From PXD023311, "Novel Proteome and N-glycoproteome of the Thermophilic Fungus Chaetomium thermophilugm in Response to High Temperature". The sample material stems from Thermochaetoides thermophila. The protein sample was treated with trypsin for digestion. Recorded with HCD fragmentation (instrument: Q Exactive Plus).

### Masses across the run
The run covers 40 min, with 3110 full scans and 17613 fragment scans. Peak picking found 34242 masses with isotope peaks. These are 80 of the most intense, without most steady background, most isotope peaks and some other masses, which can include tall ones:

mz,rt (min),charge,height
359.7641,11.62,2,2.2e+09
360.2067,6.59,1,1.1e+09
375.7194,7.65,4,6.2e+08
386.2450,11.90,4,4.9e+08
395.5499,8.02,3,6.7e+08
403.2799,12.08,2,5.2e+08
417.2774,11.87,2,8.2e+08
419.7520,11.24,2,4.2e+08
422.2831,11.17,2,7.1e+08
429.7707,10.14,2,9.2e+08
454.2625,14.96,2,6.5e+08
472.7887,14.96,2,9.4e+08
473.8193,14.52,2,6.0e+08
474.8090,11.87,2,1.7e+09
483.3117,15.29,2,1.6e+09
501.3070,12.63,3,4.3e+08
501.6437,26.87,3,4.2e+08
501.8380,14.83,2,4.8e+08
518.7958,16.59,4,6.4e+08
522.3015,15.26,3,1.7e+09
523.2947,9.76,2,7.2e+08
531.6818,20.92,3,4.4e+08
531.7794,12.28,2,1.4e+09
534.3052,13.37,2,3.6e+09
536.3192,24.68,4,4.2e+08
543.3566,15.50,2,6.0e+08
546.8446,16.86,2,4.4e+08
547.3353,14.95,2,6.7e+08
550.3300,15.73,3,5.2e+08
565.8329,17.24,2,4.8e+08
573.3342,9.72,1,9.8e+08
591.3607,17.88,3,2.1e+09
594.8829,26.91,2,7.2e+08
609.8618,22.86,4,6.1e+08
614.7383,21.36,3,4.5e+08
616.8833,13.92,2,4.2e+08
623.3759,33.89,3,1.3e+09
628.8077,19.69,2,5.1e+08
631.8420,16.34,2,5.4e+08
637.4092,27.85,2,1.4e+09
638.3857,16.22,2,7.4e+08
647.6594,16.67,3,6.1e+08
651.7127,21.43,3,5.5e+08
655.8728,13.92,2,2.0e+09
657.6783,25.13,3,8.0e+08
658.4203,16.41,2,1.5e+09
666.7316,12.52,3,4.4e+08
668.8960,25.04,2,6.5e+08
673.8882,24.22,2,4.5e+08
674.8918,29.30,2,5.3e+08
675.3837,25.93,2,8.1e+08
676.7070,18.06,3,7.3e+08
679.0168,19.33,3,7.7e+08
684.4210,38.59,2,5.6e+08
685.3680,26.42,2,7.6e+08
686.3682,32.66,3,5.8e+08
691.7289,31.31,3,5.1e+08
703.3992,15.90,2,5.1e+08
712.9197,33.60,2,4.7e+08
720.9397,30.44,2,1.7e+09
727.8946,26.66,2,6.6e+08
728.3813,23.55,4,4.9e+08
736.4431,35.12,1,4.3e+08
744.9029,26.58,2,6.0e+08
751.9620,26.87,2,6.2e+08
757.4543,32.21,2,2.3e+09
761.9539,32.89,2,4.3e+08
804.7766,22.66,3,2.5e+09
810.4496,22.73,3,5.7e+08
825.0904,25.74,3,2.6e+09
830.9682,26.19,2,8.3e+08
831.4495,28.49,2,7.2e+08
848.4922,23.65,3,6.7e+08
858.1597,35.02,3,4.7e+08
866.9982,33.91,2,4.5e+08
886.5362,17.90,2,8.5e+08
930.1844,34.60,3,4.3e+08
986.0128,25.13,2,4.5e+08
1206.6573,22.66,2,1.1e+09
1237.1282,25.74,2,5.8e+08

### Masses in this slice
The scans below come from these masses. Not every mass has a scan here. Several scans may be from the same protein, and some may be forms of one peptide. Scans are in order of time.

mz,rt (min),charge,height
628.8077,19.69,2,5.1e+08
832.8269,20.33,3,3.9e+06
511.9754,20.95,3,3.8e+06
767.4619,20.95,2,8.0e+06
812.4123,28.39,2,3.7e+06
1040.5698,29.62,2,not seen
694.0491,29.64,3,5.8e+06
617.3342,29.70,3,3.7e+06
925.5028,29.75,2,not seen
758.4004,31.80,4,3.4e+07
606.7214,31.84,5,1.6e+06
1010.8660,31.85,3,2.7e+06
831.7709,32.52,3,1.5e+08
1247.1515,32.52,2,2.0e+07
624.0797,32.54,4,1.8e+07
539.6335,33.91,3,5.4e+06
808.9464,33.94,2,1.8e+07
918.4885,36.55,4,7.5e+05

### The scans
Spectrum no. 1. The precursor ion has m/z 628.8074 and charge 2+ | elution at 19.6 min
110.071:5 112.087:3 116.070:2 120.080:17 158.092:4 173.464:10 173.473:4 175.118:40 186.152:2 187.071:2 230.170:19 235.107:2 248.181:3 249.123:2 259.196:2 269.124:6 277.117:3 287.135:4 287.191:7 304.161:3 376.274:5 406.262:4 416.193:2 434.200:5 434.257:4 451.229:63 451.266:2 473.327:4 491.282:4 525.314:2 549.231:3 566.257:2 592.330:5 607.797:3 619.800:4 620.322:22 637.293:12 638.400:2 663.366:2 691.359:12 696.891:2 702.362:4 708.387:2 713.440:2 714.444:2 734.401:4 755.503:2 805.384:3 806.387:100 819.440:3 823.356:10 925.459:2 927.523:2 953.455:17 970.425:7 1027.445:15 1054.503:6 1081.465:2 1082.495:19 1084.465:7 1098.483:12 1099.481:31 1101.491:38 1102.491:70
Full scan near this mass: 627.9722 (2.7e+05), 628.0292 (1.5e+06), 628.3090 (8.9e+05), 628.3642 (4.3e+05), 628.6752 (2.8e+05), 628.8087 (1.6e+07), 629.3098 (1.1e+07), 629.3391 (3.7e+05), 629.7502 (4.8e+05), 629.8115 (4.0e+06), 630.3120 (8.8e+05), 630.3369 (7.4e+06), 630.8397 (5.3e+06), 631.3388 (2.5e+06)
Candidate peptides:
1) [TMT6plex]-GFGEADFER, near certain
Protein: Serine hydroxymethyltransferase (CTHT_0016310, G0S282, Chaetomium thermophilum)
Fragment annotation:
112.087  imm(R-NH3)
120.080  imm(F)
158.092  y1-NH3
175.118  y1
187.071  internal GE
230.170  intact tag
249.123  internal FE-CO
259.196  a1
277.117  internal FE
287.135  y2-NH3
287.191  b1
304.161  y2
406.262  a2
434.200  y3-NH3
434.257  b2
451.229  y3
491.282  b3
549.231  y4-NH3
566.257  y4
592.330  a4
619.800  parent-H2O 2+
620.322  b4
637.293  y5
663.366  a5
691.359  b5
806.387  b6
823.356  y7
925.459  a7
953.455  b7
970.425  y8
1054.503  a8
1082.495  b8

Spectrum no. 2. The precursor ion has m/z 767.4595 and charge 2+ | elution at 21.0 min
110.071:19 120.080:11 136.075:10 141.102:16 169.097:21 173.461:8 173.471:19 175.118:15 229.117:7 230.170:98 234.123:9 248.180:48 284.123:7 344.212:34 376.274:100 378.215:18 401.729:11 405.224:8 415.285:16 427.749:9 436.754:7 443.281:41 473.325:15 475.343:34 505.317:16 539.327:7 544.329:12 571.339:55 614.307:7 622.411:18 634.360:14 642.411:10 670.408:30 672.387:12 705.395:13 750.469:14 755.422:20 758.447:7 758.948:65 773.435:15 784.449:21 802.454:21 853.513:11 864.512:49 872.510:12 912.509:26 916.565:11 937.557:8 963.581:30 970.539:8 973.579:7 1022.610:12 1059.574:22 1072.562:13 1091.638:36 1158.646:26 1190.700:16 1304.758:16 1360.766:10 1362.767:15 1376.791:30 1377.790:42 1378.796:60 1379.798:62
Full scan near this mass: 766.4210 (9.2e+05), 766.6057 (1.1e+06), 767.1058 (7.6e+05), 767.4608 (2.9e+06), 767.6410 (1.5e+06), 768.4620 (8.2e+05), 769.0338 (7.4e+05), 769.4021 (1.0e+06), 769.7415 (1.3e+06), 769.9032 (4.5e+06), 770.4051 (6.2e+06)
Candidate peptides:
1) [TMT6plex]-NVQVNQFVK[TMT6plex], near certain
Protein: laccase (CTHT_0020300, G0S3A5, Chaetomium thermophilum)
Fragment annotation:
120.080  imm(F)
230.170  intact tag
344.212  b1
376.274  y1
415.285  a2
443.281  b2
475.343  y2
571.339  b3
622.411  y3
642.411  a4
670.408  b4
750.469  y4
758.447  parent-H2O 2+
758.948  parent-NH3 2+
784.449  b5
864.512  y5
912.509  b6
963.581  y6
1059.574  b7
1091.638  y7
1158.646  b8
1190.700  y8

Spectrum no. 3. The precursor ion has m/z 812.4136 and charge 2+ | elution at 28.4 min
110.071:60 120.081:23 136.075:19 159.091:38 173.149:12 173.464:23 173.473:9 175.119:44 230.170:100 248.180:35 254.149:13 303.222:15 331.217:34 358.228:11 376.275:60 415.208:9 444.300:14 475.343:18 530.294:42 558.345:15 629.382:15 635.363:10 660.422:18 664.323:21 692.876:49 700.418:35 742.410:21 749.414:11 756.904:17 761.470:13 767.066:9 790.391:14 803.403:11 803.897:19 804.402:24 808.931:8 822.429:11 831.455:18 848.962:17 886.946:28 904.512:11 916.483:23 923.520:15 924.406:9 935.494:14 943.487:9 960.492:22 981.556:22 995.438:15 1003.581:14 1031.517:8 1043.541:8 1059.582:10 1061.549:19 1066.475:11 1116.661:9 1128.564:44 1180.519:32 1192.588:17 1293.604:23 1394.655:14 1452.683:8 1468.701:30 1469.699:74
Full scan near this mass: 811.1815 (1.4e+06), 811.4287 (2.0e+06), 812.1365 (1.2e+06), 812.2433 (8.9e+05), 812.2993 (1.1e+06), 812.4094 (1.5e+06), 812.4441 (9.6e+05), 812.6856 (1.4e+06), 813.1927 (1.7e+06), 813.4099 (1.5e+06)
Candidate peptides:
1) [TMT6plex]-TINAAMETMWAR, near certain
Protein: Indoleamine 2,3-dioxygenase-like protein (CTHT_0051700, G0SDG5, Chaetomium thermophilum)
Fragment annotation:
159.091  imm(W)
175.119  y1
230.170  intact tag
303.222  a1
331.217  b1
415.208  y3-NH3
444.300  b2
558.345  b3
629.382  b4
664.323  y5
700.418  b5
803.403  parent-H2O 2+
803.897  parent-NH3 2+
804.402  parent-NH3 2+ isotope
831.455  b6
924.406  y7
960.492  b7
995.438  y8
1043.541  b8-H2O
1061.549  b8
1066.475  y9
1180.519  y10
1192.588  b9
1293.604  y11

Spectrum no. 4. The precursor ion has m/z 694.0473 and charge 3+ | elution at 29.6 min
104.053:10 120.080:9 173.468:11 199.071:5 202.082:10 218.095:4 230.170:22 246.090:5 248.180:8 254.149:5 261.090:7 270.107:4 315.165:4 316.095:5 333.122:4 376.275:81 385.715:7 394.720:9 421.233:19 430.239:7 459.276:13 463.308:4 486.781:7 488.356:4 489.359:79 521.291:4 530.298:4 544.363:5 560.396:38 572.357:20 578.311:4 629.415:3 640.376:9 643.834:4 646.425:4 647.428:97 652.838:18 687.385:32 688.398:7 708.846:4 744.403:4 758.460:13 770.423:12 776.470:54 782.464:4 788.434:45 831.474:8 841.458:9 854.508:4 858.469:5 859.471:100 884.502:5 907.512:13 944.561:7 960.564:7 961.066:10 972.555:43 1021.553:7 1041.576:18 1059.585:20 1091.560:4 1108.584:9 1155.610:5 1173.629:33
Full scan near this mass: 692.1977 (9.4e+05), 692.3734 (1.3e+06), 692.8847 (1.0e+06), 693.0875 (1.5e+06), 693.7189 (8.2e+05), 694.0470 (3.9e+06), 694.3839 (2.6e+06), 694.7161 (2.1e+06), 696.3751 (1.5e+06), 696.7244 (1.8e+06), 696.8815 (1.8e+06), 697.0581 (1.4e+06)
Candidate peptides:
1) [TMT6plex]-TQLN[Deamidated]TALSNMESALK[TMT6plex], near certain
Protein: Indoleamine 2,3-dioxygenase-like protein (CTHT_0051700, G0SDG5, Chaetomium thermophilum)
Fragment annotation:
104.053  imm(M)
202.082  internal SN
218.095  internal NM-CO
230.170  intact tag
246.090  internal NM
261.090  internal ME
315.165  internal LSN
333.122  internal SNM
376.275  y1
459.276  b2
489.359  y2
544.363  a3
560.396  y3
572.357  b3
629.415  y4-H2O
647.428  y4
687.385  b4
758.460  y5-H2O
770.423  b5-H2O
776.470  y5
788.434  b5
831.474  a6
841.458  b6-H2O
859.471  b6
907.512  y6
944.561  a7
972.555  b7
1021.553  y7
1041.576  b8-H2O
1059.585  b8
1091.560  y8-NH3
1108.584  y8
1155.610  b9-H2O
1173.629  b9

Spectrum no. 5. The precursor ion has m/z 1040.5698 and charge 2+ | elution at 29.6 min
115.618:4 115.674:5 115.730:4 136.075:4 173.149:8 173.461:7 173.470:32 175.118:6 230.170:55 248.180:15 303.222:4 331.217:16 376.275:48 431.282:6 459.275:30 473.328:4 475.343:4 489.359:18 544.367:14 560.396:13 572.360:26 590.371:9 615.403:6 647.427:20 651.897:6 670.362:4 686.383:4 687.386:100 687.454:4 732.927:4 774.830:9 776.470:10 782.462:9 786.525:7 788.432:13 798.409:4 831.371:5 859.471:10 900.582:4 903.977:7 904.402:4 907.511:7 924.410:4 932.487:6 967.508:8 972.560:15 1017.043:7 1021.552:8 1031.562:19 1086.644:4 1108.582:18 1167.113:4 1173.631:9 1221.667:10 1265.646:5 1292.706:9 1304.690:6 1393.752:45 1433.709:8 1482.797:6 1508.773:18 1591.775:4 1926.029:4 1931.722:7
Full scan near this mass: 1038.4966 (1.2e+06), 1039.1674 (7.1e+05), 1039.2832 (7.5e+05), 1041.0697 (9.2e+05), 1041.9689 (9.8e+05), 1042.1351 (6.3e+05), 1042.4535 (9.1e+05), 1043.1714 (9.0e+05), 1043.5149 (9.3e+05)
Same neutral mass as scan 4, in a different charge state and at about the same time. Recurring here: that scan's y1, y2, y3, y4, y5, y6, y7 and y8.
Candidate peptides:
1) [TMT6plex]-TQLN[Deamidated]TALSNMESALK[TMT6plex], near certain
Protein: Indoleamine 2,3-dioxygenase-like protein (CTHT_0051700, G0SDG5, Chaetomium thermophilum)
Fragment annotation:
230.170  intact tag
303.222  a1
331.217  b1
376.275  y1
431.282  a2
459.275  b2
489.359  y2
544.367  a3
560.396  y3
572.360  b3
647.427  y4
670.362  b4-NH3
687.386  b4
776.470  y5
788.432  b5
859.471  b6
907.511  y6
972.560  b7
1021.552  y7
1031.562  parent-H2O 2+
1108.582  y8
1173.631  b9
1221.667  y9
1292.706  y10
1393.752  y11
1433.709  b11
1508.773  y12
1591.775  b13

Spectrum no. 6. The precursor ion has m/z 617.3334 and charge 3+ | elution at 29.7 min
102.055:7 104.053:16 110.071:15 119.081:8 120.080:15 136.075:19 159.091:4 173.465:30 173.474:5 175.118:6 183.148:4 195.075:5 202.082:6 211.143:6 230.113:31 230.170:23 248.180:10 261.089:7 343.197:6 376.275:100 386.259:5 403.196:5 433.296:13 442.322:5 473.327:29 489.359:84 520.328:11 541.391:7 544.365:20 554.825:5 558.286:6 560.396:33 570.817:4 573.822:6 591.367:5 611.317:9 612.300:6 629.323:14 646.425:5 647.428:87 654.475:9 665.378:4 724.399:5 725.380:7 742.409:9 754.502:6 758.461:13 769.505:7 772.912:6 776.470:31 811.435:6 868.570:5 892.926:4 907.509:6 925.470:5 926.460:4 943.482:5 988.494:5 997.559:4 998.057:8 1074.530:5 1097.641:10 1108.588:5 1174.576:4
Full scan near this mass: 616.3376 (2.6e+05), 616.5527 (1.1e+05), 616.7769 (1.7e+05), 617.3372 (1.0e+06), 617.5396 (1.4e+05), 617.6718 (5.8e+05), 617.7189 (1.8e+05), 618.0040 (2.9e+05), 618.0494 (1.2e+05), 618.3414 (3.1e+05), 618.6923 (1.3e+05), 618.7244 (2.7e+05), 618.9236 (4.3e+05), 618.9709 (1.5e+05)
Against scan 4, the neutral mass is about 230.14 Da lighter. The peaks in common include that scan's y1, y2, y3, y4, y5, y6 and y8. Moved by the same mass: that scan's b5 to 558.286, b6 to 629.323, b7 to 742.409, b9 to 943.482.
Candidate peptides:
1) TQLNTALSNMESALK[TMT6plex], near certain
Protein: Indoleamine 2,3-dioxygenase-like protein (CTHT_0051700, G0SDG5, Chaetomium thermophilum)
Fragment annotation:
102.055  imm(E)
104.053  imm(M)
202.082  internal SN
230.113  b2
230.170  intact tag
261.089  internal ME
343.197  b3
376.275  y1
489.359  y2
558.286  b5
560.396  y3
611.317  b6-H2O
612.300  b6-NH3
629.323  b6
647.428  y4
724.399  b7-H2O
725.380  b7-NH3
742.409  b7
758.461  y5-H2O
776.470  y5
811.435  b8-H2O
907.509  y6
925.470  b9-H2O
926.460  b9-NH3
943.482  b9
1074.530  b10
1108.588  y8

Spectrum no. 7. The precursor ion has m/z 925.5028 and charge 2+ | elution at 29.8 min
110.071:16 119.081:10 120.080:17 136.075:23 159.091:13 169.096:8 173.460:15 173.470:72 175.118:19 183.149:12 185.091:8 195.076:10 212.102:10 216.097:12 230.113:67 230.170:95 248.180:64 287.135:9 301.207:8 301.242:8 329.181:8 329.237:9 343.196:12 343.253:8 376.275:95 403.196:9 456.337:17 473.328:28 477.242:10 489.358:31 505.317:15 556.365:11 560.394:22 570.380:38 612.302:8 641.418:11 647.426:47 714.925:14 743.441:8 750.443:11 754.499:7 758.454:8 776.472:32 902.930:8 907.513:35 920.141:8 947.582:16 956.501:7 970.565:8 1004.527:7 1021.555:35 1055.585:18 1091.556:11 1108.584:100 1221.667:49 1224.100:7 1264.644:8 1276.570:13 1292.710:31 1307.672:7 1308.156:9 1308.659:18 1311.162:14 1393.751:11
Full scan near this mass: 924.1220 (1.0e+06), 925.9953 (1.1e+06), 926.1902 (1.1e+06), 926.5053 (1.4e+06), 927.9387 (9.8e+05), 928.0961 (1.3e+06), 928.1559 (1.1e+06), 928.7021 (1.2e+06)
The same neutral mass as scan 6, at another charge and at about the same time. The peaks in common include scan 6's b3, y1, y2, y3, y4, y5, y6 and y8.
Candidate peptides:
1) TQLNTALSNMESALK[TMT6plex], very likely
Protein: Indoleamine 2,3-dioxygenase-like protein (CTHT_0051700, G0SDG5, Chaetomium thermophilum)
Fragment annotation:
212.102  b2-H2O
216.097  internal NT
230.113  b2
230.170  intact tag
287.135  internal NTA
329.181  internal LNT
343.196  b3
376.275  y1
489.358  y2
560.394  y3
612.302  b6-NH3
647.426  y4
758.454  y5-H2O
776.472  y5
907.513  y6
1004.527  y7-NH3
1021.555  y7
1091.556  y8-NH3
1108.584  y8
1221.667  y9
1292.710  y10
1393.751  y11

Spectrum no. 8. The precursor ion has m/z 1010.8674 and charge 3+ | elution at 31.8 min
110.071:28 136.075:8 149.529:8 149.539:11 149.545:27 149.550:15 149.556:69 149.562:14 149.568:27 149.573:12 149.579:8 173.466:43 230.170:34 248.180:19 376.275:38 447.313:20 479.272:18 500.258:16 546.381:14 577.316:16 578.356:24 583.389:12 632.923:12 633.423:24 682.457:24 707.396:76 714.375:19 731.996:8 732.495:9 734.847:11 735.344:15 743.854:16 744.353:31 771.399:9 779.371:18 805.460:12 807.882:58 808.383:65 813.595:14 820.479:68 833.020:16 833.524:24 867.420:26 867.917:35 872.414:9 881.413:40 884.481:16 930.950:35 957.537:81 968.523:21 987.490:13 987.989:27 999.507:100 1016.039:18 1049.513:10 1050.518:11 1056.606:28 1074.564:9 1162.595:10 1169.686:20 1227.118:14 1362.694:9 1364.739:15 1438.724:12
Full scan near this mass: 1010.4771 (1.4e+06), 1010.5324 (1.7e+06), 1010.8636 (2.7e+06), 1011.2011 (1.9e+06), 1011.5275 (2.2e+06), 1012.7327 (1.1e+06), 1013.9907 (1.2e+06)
Candidate peptides:
1) [TMT6plex]-AFEHGLDPSSSEAGFVLVHIEMAK[TMT6plex] picked at isotope +1, near certain
Protein: Indoleamine 2,3-dioxygenase-like protein (CTHT_0051700, G0SDG5, Chaetomium thermophilum)
Fragment annotation:
110.071  imm(H)
230.170  intact tag
376.275  y1
447.313  y2
479.272  y6 2+
500.258  b7 2+
577.316  b3
578.356  y3
707.396  y4
714.375  b4
734.847  b12-H2O 2+
735.344  b12-H2O 2+ isotope
743.854  b12 2+
744.353  b12 2+ isotope
771.399  b5
779.371  b13 2+
807.882  b14 2+
808.383  b14 2+ isotope
820.479  y5
872.414  b15-H2O 2+
881.413  b15 2+
884.481  b6
930.950  b16 2+
957.537  y6
987.490  b17 2+
987.989  b17 2+ isotope
999.507  b7
1016.039  y17 2+
1056.606  y7
1169.686  y8

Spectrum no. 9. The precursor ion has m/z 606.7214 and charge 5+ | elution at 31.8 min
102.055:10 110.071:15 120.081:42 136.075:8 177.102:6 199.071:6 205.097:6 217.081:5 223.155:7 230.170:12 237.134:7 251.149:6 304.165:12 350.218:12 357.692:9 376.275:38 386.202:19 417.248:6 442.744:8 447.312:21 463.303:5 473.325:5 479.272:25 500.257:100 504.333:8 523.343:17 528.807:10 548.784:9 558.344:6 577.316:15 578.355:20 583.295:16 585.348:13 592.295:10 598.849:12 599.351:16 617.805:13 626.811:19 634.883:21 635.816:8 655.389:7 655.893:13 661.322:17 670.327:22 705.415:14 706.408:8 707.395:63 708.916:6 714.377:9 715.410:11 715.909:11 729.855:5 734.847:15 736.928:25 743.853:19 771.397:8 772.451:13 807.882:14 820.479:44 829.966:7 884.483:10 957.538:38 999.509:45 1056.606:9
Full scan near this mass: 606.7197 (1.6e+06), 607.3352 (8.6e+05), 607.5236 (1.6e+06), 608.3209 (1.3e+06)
Candidate peptides:
1) [TMT6plex]-AFEHGLDPSSSEAGFVLVHIEMAK[TMT6plex], near certain
Protein: Indoleamine 2,3-dioxygenase-like protein (CTHT_0051700, G0SDG5, Chaetomium thermophilum)
Fragment annotation:
102.055  imm(E)
110.071  imm(H)
120.081  imm(F)
177.102  internal GF-CO
199.071  internal SE-H2O
205.097  internal GF
217.081  internal SE
223.155  internal HI-CO
230.170  intact tag
237.134  internal VH
251.149  internal HI
304.165  internal GFV
350.218  internal LVH
357.692  b4 2+
376.275  y1
386.202  b5 2+
417.248  internal GFVL
442.744  b6 2+
447.312  y2
463.303  internal LVHI
479.272  y6 2+
500.257  b7 2+
528.807  y7 2+
548.784  b8 2+
577.316  b3
578.355  y3
583.295  b9-H2O 2+
585.348  y8 2+
592.295  b9 2+
626.811  b10-H2O 2+
634.883  y9 2+
635.816  b10 2+
670.327  b11-H2O 2+
707.395  y4
714.377  b4
734.847  b12-H2O 2+
736.928  y11 2+
743.853  b12 2+
771.397  b5
772.451  y12 2+
807.882  b14 2+
820.479  y5
884.483  b6
957.538  y6
999.509  b7
1056.606  y7

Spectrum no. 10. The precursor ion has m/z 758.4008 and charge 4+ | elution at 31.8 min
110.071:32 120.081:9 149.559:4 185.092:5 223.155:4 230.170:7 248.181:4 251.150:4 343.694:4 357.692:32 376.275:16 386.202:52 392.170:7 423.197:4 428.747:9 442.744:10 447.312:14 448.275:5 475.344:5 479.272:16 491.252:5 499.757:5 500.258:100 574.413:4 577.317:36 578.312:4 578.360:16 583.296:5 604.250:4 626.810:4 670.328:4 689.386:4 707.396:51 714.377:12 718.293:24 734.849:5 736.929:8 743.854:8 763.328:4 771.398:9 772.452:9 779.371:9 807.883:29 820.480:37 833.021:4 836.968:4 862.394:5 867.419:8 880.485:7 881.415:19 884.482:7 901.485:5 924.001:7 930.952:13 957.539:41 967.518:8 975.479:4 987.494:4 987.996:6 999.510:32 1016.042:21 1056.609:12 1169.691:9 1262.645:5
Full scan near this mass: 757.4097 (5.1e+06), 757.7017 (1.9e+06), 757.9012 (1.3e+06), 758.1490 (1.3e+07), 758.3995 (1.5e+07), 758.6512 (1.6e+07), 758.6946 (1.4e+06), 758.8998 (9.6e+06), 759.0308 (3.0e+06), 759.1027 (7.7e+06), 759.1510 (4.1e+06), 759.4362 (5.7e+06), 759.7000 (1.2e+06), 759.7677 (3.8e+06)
Candidate peptides:
1) [TMT6plex]-AFEHGLDPSSSEAGFVLVHIEMAK[TMT6plex] picked at isotope +1, near certain
Protein: Indoleamine 2,3-dioxygenase-like protein (CTHT_0051700, G0SDG5, Chaetomium thermophilum)
Fragment annotation:
110.071  imm(H)
120.081  imm(F)
185.092  internal PS
223.155  internal HI-CO
230.170  intact tag
251.150  internal HI
357.692  b4 2+
376.275  y1
386.202  b5 2+
423.197  internal HGLD
442.744  b6 2+
447.312  y2
448.275  b2
479.272  y6 2+
491.252  b7-H2O 2+
500.258  b7 2+
577.317  b3
583.296  b9-H2O 2+
626.810  b10-H2O 2+
670.328  b11-H2O 2+
689.386  y4-H2O
707.396  y4
714.377  b4
734.849  b12-H2O 2+
736.929  y11 2+
743.854  b12 2+
771.398  b5
772.452  y12 2+
779.371  b13 2+
807.883  b14 2+
820.480  y5
836.968  y13 2+
880.485  y14 2+
881.415  b15 2+
884.482  b6
924.001  y15 2+
930.952  b16 2+
957.539  y6
967.518  y16 2+
987.494  b17 2+
987.996  b17 2+ isotope
999.510  b7
1016.042  y17 2+
1056.609  y7
1169.691  y8

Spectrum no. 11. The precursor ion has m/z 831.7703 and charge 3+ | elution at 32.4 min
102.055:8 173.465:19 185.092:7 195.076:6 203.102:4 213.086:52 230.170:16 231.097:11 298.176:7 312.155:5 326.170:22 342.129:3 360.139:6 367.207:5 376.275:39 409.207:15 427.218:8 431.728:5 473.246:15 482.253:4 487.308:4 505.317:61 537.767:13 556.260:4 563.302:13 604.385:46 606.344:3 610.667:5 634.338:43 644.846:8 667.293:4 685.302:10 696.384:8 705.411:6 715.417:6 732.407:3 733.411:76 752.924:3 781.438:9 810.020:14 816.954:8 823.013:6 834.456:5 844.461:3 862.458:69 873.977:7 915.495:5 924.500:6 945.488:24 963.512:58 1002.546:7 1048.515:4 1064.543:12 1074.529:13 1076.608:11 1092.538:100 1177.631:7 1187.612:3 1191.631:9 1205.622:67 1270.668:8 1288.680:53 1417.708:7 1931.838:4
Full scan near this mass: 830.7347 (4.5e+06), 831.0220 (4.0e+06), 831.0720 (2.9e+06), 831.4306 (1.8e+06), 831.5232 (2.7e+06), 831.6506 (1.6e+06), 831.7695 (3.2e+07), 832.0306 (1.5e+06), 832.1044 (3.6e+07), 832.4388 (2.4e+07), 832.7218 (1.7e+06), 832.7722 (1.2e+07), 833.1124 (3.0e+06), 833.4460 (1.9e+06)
Candidate peptides:
1) [TMT6plex]-FGEAVETELPDLTEEVEK[TMT6plex], near certain
Protein: Indoleamine 2,3-dioxygenase-like protein (CTHT_0051700, G0SDG5, Chaetomium thermophilum)
Fragment annotation:
102.055  imm(E)
185.092  internal PD-CO
203.102  internal ET-CO
213.086  internal PD
230.170  intact tag
231.097  internal ET
326.170  internal LPD
342.129  internal ETE-H2O
360.139  internal ETE
376.275  y1
427.218  internal PDLT
487.308  y2-H2O
505.317  y2
556.260  internal PDLTE
563.302  b3
604.385  y3
606.344  a4
634.338  b4
644.846  y9 2+
685.302  internal PDLTEE
705.411  a5
715.417  y4-H2O
733.411  b5
834.456  a6
844.461  y5-H2O
862.458  b6
945.488  b7-H2O
1064.543  a8
1074.529  b8-H2O
1076.608  y7
1092.538  b8
1177.631  a9
1187.612  b9-H2O
1191.631  y8
1205.622  b9
1270.668  y9-H2O
1288.680  y9
1417.708  b11

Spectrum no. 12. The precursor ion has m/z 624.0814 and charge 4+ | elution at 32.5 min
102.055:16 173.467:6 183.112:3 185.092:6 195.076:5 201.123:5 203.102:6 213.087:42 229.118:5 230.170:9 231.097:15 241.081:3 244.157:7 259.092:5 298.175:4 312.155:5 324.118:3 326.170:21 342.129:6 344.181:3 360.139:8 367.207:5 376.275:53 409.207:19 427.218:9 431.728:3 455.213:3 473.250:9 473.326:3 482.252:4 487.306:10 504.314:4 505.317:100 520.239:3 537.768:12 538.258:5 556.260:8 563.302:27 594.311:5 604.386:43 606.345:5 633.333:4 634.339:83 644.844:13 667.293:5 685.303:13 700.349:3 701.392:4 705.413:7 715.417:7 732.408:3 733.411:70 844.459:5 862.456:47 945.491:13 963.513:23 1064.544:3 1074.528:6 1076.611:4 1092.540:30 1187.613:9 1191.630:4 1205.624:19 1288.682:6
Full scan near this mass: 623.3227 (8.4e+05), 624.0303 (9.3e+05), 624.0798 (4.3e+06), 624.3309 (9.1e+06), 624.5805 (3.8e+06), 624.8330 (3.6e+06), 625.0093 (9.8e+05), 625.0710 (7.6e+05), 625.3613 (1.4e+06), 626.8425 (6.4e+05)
The same neutral mass as scan 11, in a different charge state and at about the same time. The peaks in common include that scan's b9, y1, y2, y3, y7, y8, y9 and y9 2+.
Candidate peptides:
1) [TMT6plex]-FGEAVETELPDLTEEVEK[TMT6plex], near certain
Protein: Indoleamine 2,3-dioxygenase-like protein (CTHT_0051700, G0SDG5, Chaetomium thermophilum)
Fragment annotation:
102.055  imm(E)
185.092  internal PD-CO
201.123  internal VE-CO
203.102  internal ET-CO
213.087  internal PD
229.118  internal VE
230.170  intact tag
231.097  internal ET
241.081  internal EE-H2O
244.157  y2-H2O 2+
259.092  internal EE
326.170  internal LPD
342.129  internal ETE-H2O
344.181  internal TEL
360.139  internal ETE
376.275  y1
427.218  internal PDLT
455.213  internal ELPD
487.306  y2-H2O
505.317  y2
556.260  internal PDLTE
563.302  b3
604.386  y3
606.345  a4
634.339  b4
644.844  y9 2+
685.303  internal PDLTEE
701.392  y10 2+
705.413  a5
715.417  y4-H2O
733.411  b5
844.459  y5-H2O
862.456  b6
945.491  b7-H2O
1064.544  a8
1074.528  b8-H2O
1076.611  y7
1092.540  b8
1187.613  b9-H2O
1191.630  y8
1205.624  b9
1288.682  y9

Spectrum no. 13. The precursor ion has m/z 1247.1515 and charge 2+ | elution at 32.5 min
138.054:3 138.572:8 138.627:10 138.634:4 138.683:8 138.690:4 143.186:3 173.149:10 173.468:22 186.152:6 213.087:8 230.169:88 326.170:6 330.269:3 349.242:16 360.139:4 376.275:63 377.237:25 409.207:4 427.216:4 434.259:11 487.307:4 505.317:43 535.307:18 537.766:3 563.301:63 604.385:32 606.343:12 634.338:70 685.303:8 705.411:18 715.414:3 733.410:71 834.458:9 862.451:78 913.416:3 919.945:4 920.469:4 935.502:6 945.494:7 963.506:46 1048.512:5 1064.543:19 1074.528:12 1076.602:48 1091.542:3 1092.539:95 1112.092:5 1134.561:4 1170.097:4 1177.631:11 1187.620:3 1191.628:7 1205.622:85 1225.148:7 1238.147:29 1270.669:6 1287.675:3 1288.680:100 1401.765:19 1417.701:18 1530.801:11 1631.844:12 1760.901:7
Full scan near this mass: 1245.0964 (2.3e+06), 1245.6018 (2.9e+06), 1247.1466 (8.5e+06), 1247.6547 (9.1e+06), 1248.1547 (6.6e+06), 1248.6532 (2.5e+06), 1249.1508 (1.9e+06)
The same neutral mass as scan 11, in a different charge state and at about the same time. Recurring here: scan 11's b9, b11, y1, y2, y3, y7, y8 and y9.
Candidate peptides:
1) [TMT6plex]-FGEAVETELPDLTEEVEK[TMT6plex], near certain
Protein: Indoleamine 2,3-dioxygenase-like protein (CTHT_0051700, G0SDG5, Chaetomium thermophilum)
Fragment annotation:
213.087  internal PD
230.169  intact tag
326.170  internal LPD
349.242  a1
360.139  internal ETE
376.275  y1
377.237  b1
427.216  internal PDLT
434.259  b2
487.307  y2-H2O
505.317  y2
535.307  a3
563.301  b3
604.385  y3
606.343  a4
634.338  b4
685.303  internal PDLTEE
705.411  a5
715.414  y4-H2O
733.410  b5
834.458  a6
862.451  b6
945.494  b7-H2O
1064.543  a8
1074.528  b8-H2O
1076.602  y7
1092.539  b8
1177.631  a9
1187.620  b9-H2O
1191.628  y8
1205.622  b9
1238.147  parent-H2O 2+
1270.669  y9-H2O
1288.680  y9
1401.765  y10
1417.701  b11
1631.844  b13

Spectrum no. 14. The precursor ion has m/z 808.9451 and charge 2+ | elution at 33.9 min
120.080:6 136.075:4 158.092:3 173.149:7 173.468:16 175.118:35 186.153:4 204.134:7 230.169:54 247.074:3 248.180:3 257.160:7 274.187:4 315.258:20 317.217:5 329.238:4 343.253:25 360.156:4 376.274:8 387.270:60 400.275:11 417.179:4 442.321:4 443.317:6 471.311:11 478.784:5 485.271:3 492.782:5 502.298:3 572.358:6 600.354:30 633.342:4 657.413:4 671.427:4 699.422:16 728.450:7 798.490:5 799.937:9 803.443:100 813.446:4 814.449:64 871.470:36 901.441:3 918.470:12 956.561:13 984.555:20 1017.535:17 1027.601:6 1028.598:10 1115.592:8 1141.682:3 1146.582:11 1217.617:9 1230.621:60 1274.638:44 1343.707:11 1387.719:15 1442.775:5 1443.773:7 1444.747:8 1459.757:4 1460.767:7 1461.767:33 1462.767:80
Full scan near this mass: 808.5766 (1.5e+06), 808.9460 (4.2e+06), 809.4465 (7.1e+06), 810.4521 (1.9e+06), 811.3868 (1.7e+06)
Candidate peptides:
1) [TMT6plex]-LGAEVDGIMDLVR, near certain
Protein: Indoleamine 2,3-dioxygenase-like protein (CTHT_0051700, G0SDG5, Chaetomium thermophilum)
Fragment annotation:
158.092  y1-NH3
175.118  y1
230.169  intact tag
247.074  internal MD
257.160  y2-NH3
274.187  y2
315.258  a1
343.253  b1
360.156  internal IMD
387.270  y3
400.275  b2
417.179  internal DGIM
443.317  a3
471.311  b3
485.271  y4-NH3
502.298  y4
572.358  a4
600.354  b4
633.342  y5
671.427  a5
699.422  b5
799.937  parent-H2O 2+
803.443  y7
814.449  b6
871.470  b7
901.441  y8-NH3
918.470  y8
956.561  a8
984.555  b8
1017.535  y9
1115.592  b9
1146.582  y10
1217.617  y11
1230.621  b10
1274.638  y12
1343.707  b11
1442.775  b12
1443.773  b12 isotope

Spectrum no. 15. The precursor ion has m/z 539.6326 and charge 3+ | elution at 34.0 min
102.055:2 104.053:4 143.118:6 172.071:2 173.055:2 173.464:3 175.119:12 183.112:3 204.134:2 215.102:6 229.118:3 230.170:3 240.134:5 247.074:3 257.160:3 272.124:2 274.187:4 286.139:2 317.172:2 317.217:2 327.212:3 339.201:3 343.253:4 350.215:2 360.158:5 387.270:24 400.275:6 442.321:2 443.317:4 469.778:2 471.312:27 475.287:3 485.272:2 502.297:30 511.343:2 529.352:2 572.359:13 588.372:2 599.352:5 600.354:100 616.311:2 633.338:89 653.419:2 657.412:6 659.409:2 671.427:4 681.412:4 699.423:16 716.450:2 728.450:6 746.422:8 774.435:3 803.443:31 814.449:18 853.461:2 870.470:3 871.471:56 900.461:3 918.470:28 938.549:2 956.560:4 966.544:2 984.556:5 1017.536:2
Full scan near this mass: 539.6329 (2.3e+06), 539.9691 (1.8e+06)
The same neutral mass as scan 14, in a different charge state and at about the same time. The peaks in common include that scan's y1, y2, y3, y4, y5, y7, y8 and y9.
Candidate peptides:
1) [TMT6plex]-LGAEVDGIMDLVR, near certain
Protein: Indoleamine 2,3-dioxygenase-like protein (CTHT_0051700, G0SDG5, Chaetomium thermophilum)
Fragment annotation:
102.055  imm(E)
104.053  imm(M)
173.055  internal DG
175.119  y1
215.102  internal VD
229.118  internal EV
230.170  intact tag
247.074  internal MD
257.160  y2-NH3
272.124  internal VDG
274.187  y2
286.139  internal DGI
317.172  y5 2+
343.253  b1
360.158  internal IMD
387.270  y3
400.275  b2
443.317  a3
471.312  b3
485.272  y4-NH3
502.297  y4
572.359  a4
600.354  b4
616.311  y5-NH3
633.338  y5
671.427  a5
681.412  b5-H2O
699.423  b5
746.422  y6
803.443  y7
814.449  b6
853.461  b7-H2O
871.471  b7
900.461  y8-H2O
918.470  y8
956.560  a8
966.544  b8-H2O
984.556  b8
1017.536  y9

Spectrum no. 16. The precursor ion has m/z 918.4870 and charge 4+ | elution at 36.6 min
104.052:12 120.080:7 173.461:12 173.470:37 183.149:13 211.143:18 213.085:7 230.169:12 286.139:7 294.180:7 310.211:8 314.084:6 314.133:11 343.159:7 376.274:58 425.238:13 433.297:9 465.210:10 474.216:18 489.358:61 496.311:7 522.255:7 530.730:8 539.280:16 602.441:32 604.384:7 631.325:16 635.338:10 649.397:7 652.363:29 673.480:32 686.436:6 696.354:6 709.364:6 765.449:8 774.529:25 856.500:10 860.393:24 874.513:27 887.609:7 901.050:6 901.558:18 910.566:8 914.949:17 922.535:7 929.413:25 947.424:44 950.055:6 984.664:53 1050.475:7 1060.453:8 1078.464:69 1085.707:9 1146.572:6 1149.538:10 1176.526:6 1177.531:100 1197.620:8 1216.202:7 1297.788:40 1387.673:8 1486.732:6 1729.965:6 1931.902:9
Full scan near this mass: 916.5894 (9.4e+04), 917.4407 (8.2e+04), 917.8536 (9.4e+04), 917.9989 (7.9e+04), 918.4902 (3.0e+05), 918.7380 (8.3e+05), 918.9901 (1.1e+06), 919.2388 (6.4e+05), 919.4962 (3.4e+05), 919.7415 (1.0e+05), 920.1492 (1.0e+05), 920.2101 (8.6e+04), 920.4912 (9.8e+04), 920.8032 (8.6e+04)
Candidate peptides:
1) [TMT6plex]-GESGANDSMVPLVDNLLGVEM[Oxidation]PDTPLTAILK[TMT6plex], near certain
Protein: Indoleamine 2,3-dioxygenase-like protein (CTHT_0051700, G0SDG5, Chaetomium thermophilum)
Fragment annotation:
104.052  imm(M)
183.149  internal PL-CO
211.143  internal PL
213.085  internal PD
230.169  intact tag
286.139  internal GVE
310.211  internal VPL
314.133  internal PDT
343.159  internal DNL
376.274  y1
425.238  internal PLVD
489.358  y2
496.311  internal PLTAI
539.280  internal PLVDN
602.441  y3
631.325  b5
649.397  y10 2+
652.363  internal PLVDNL
673.480  y4
774.529  y5
860.393  b7
887.609  y6
929.413  b8-H2O
947.424  b8
984.664  y7
1050.475  a9
1060.453  b9-H2O
1078.464  b9
1085.707  y8
1149.538  a10
1177.531  b10
1297.788  y10
1387.673  b12
1486.732  b13
1729.965  y14

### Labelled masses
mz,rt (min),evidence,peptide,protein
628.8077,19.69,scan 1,[TMT6plex]-GFGEADFER,Serine hydroxymethyltransferase (G0S282)
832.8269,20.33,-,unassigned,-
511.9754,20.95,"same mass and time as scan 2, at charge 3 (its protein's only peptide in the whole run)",[TMT6plex]-NVQVNQFVK[TMT6plex],laccase (G0S3A5) (rests on one peptide)
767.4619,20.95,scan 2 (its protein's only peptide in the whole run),[TMT6plex]-NVQVNQFVK[TMT6plex],laccase (G0S3A5) (rests on one peptide)
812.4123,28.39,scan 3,[TMT6plex]-TINAAMETMWAR,"Indoleamine 2,3-dioxygenase-like protein (G0SDG5)"
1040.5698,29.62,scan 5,[TMT6plex]-TQLN[Deamidated]TALSNMESALK[TMT6plex],"Indoleamine 2,3-dioxygenase-like protein (G0SDG5)"
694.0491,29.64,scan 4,[TMT6plex]-TQLN[Deamidated]TALSNMESALK[TMT6plex],"Indoleamine 2,3-dioxygenase-like protein (G0SDG5)"
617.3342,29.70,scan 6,TQLNTALSNMESALK[TMT6plex],"Indoleamine 2,3-dioxygenase-like protein (G0SDG5)"
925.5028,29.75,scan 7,TQLNTALSNMESALK[TMT6plex],"Indoleamine 2,3-dioxygenase-like protein (G0SDG5)"
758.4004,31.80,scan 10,[TMT6plex]-AFEHGLDPSSSEAGFVLVHIEMAK[TMT6plex] picked at isotope +1,"Indoleamine 2,3-dioxygenase-like protein (G0SDG5)"
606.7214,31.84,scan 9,[TMT6plex]-AFEHGLDPSSSEAGFVLVHIEMAK[TMT6plex],"Indoleamine 2,3-dioxygenase-like protein (G0SDG5)"
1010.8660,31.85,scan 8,[TMT6plex]-AFEHGLDPSSSEAGFVLVHIEMAK[TMT6plex] picked at isotope +1,"Indoleamine 2,3-dioxygenase-like protein (G0SDG5)"
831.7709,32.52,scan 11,[TMT6plex]-FGEAVETELPDLTEEVEK[TMT6plex],"Indoleamine 2,3-dioxygenase-like protein (G0SDG5)"
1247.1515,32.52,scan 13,[TMT6plex]-FGEAVETELPDLTEEVEK[TMT6plex],"Indoleamine 2,3-dioxygenase-like protein (G0SDG5)"
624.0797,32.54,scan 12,[TMT6plex]-FGEAVETELPDLTEEVEK[TMT6plex],"Indoleamine 2,3-dioxygenase-like protein (G0SDG5)"
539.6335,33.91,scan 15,[TMT6plex]-LGAEVDGIMDLVR,"Indoleamine 2,3-dioxygenase-like protein (G0SDG5)"
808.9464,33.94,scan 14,[TMT6plex]-LGAEVDGIMDLVR,"Indoleamine 2,3-dioxygenase-like protein (G0SDG5)"
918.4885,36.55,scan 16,[TMT6plex]-GESGANDSMVPLVDNLLGVEM[Oxidation]PDTPLTAILK[TMT6plex],"Indoleamine 2,3-dioxygenase-like protein (G0SDG5)"

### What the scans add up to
- Scans 3, 4, 5, 6, 7, 8, 9, 10, 11, 12, 13, 14, 15 and 16: 6 peptides of Indoleamine 2,3-dioxygenase-like protein (CTHT_0051700, G0SDG5, Chaetomium thermophilum). These scans cover residues 73-90, 186-209, 233-259, 302-332 and 444-456 of its 477 residues.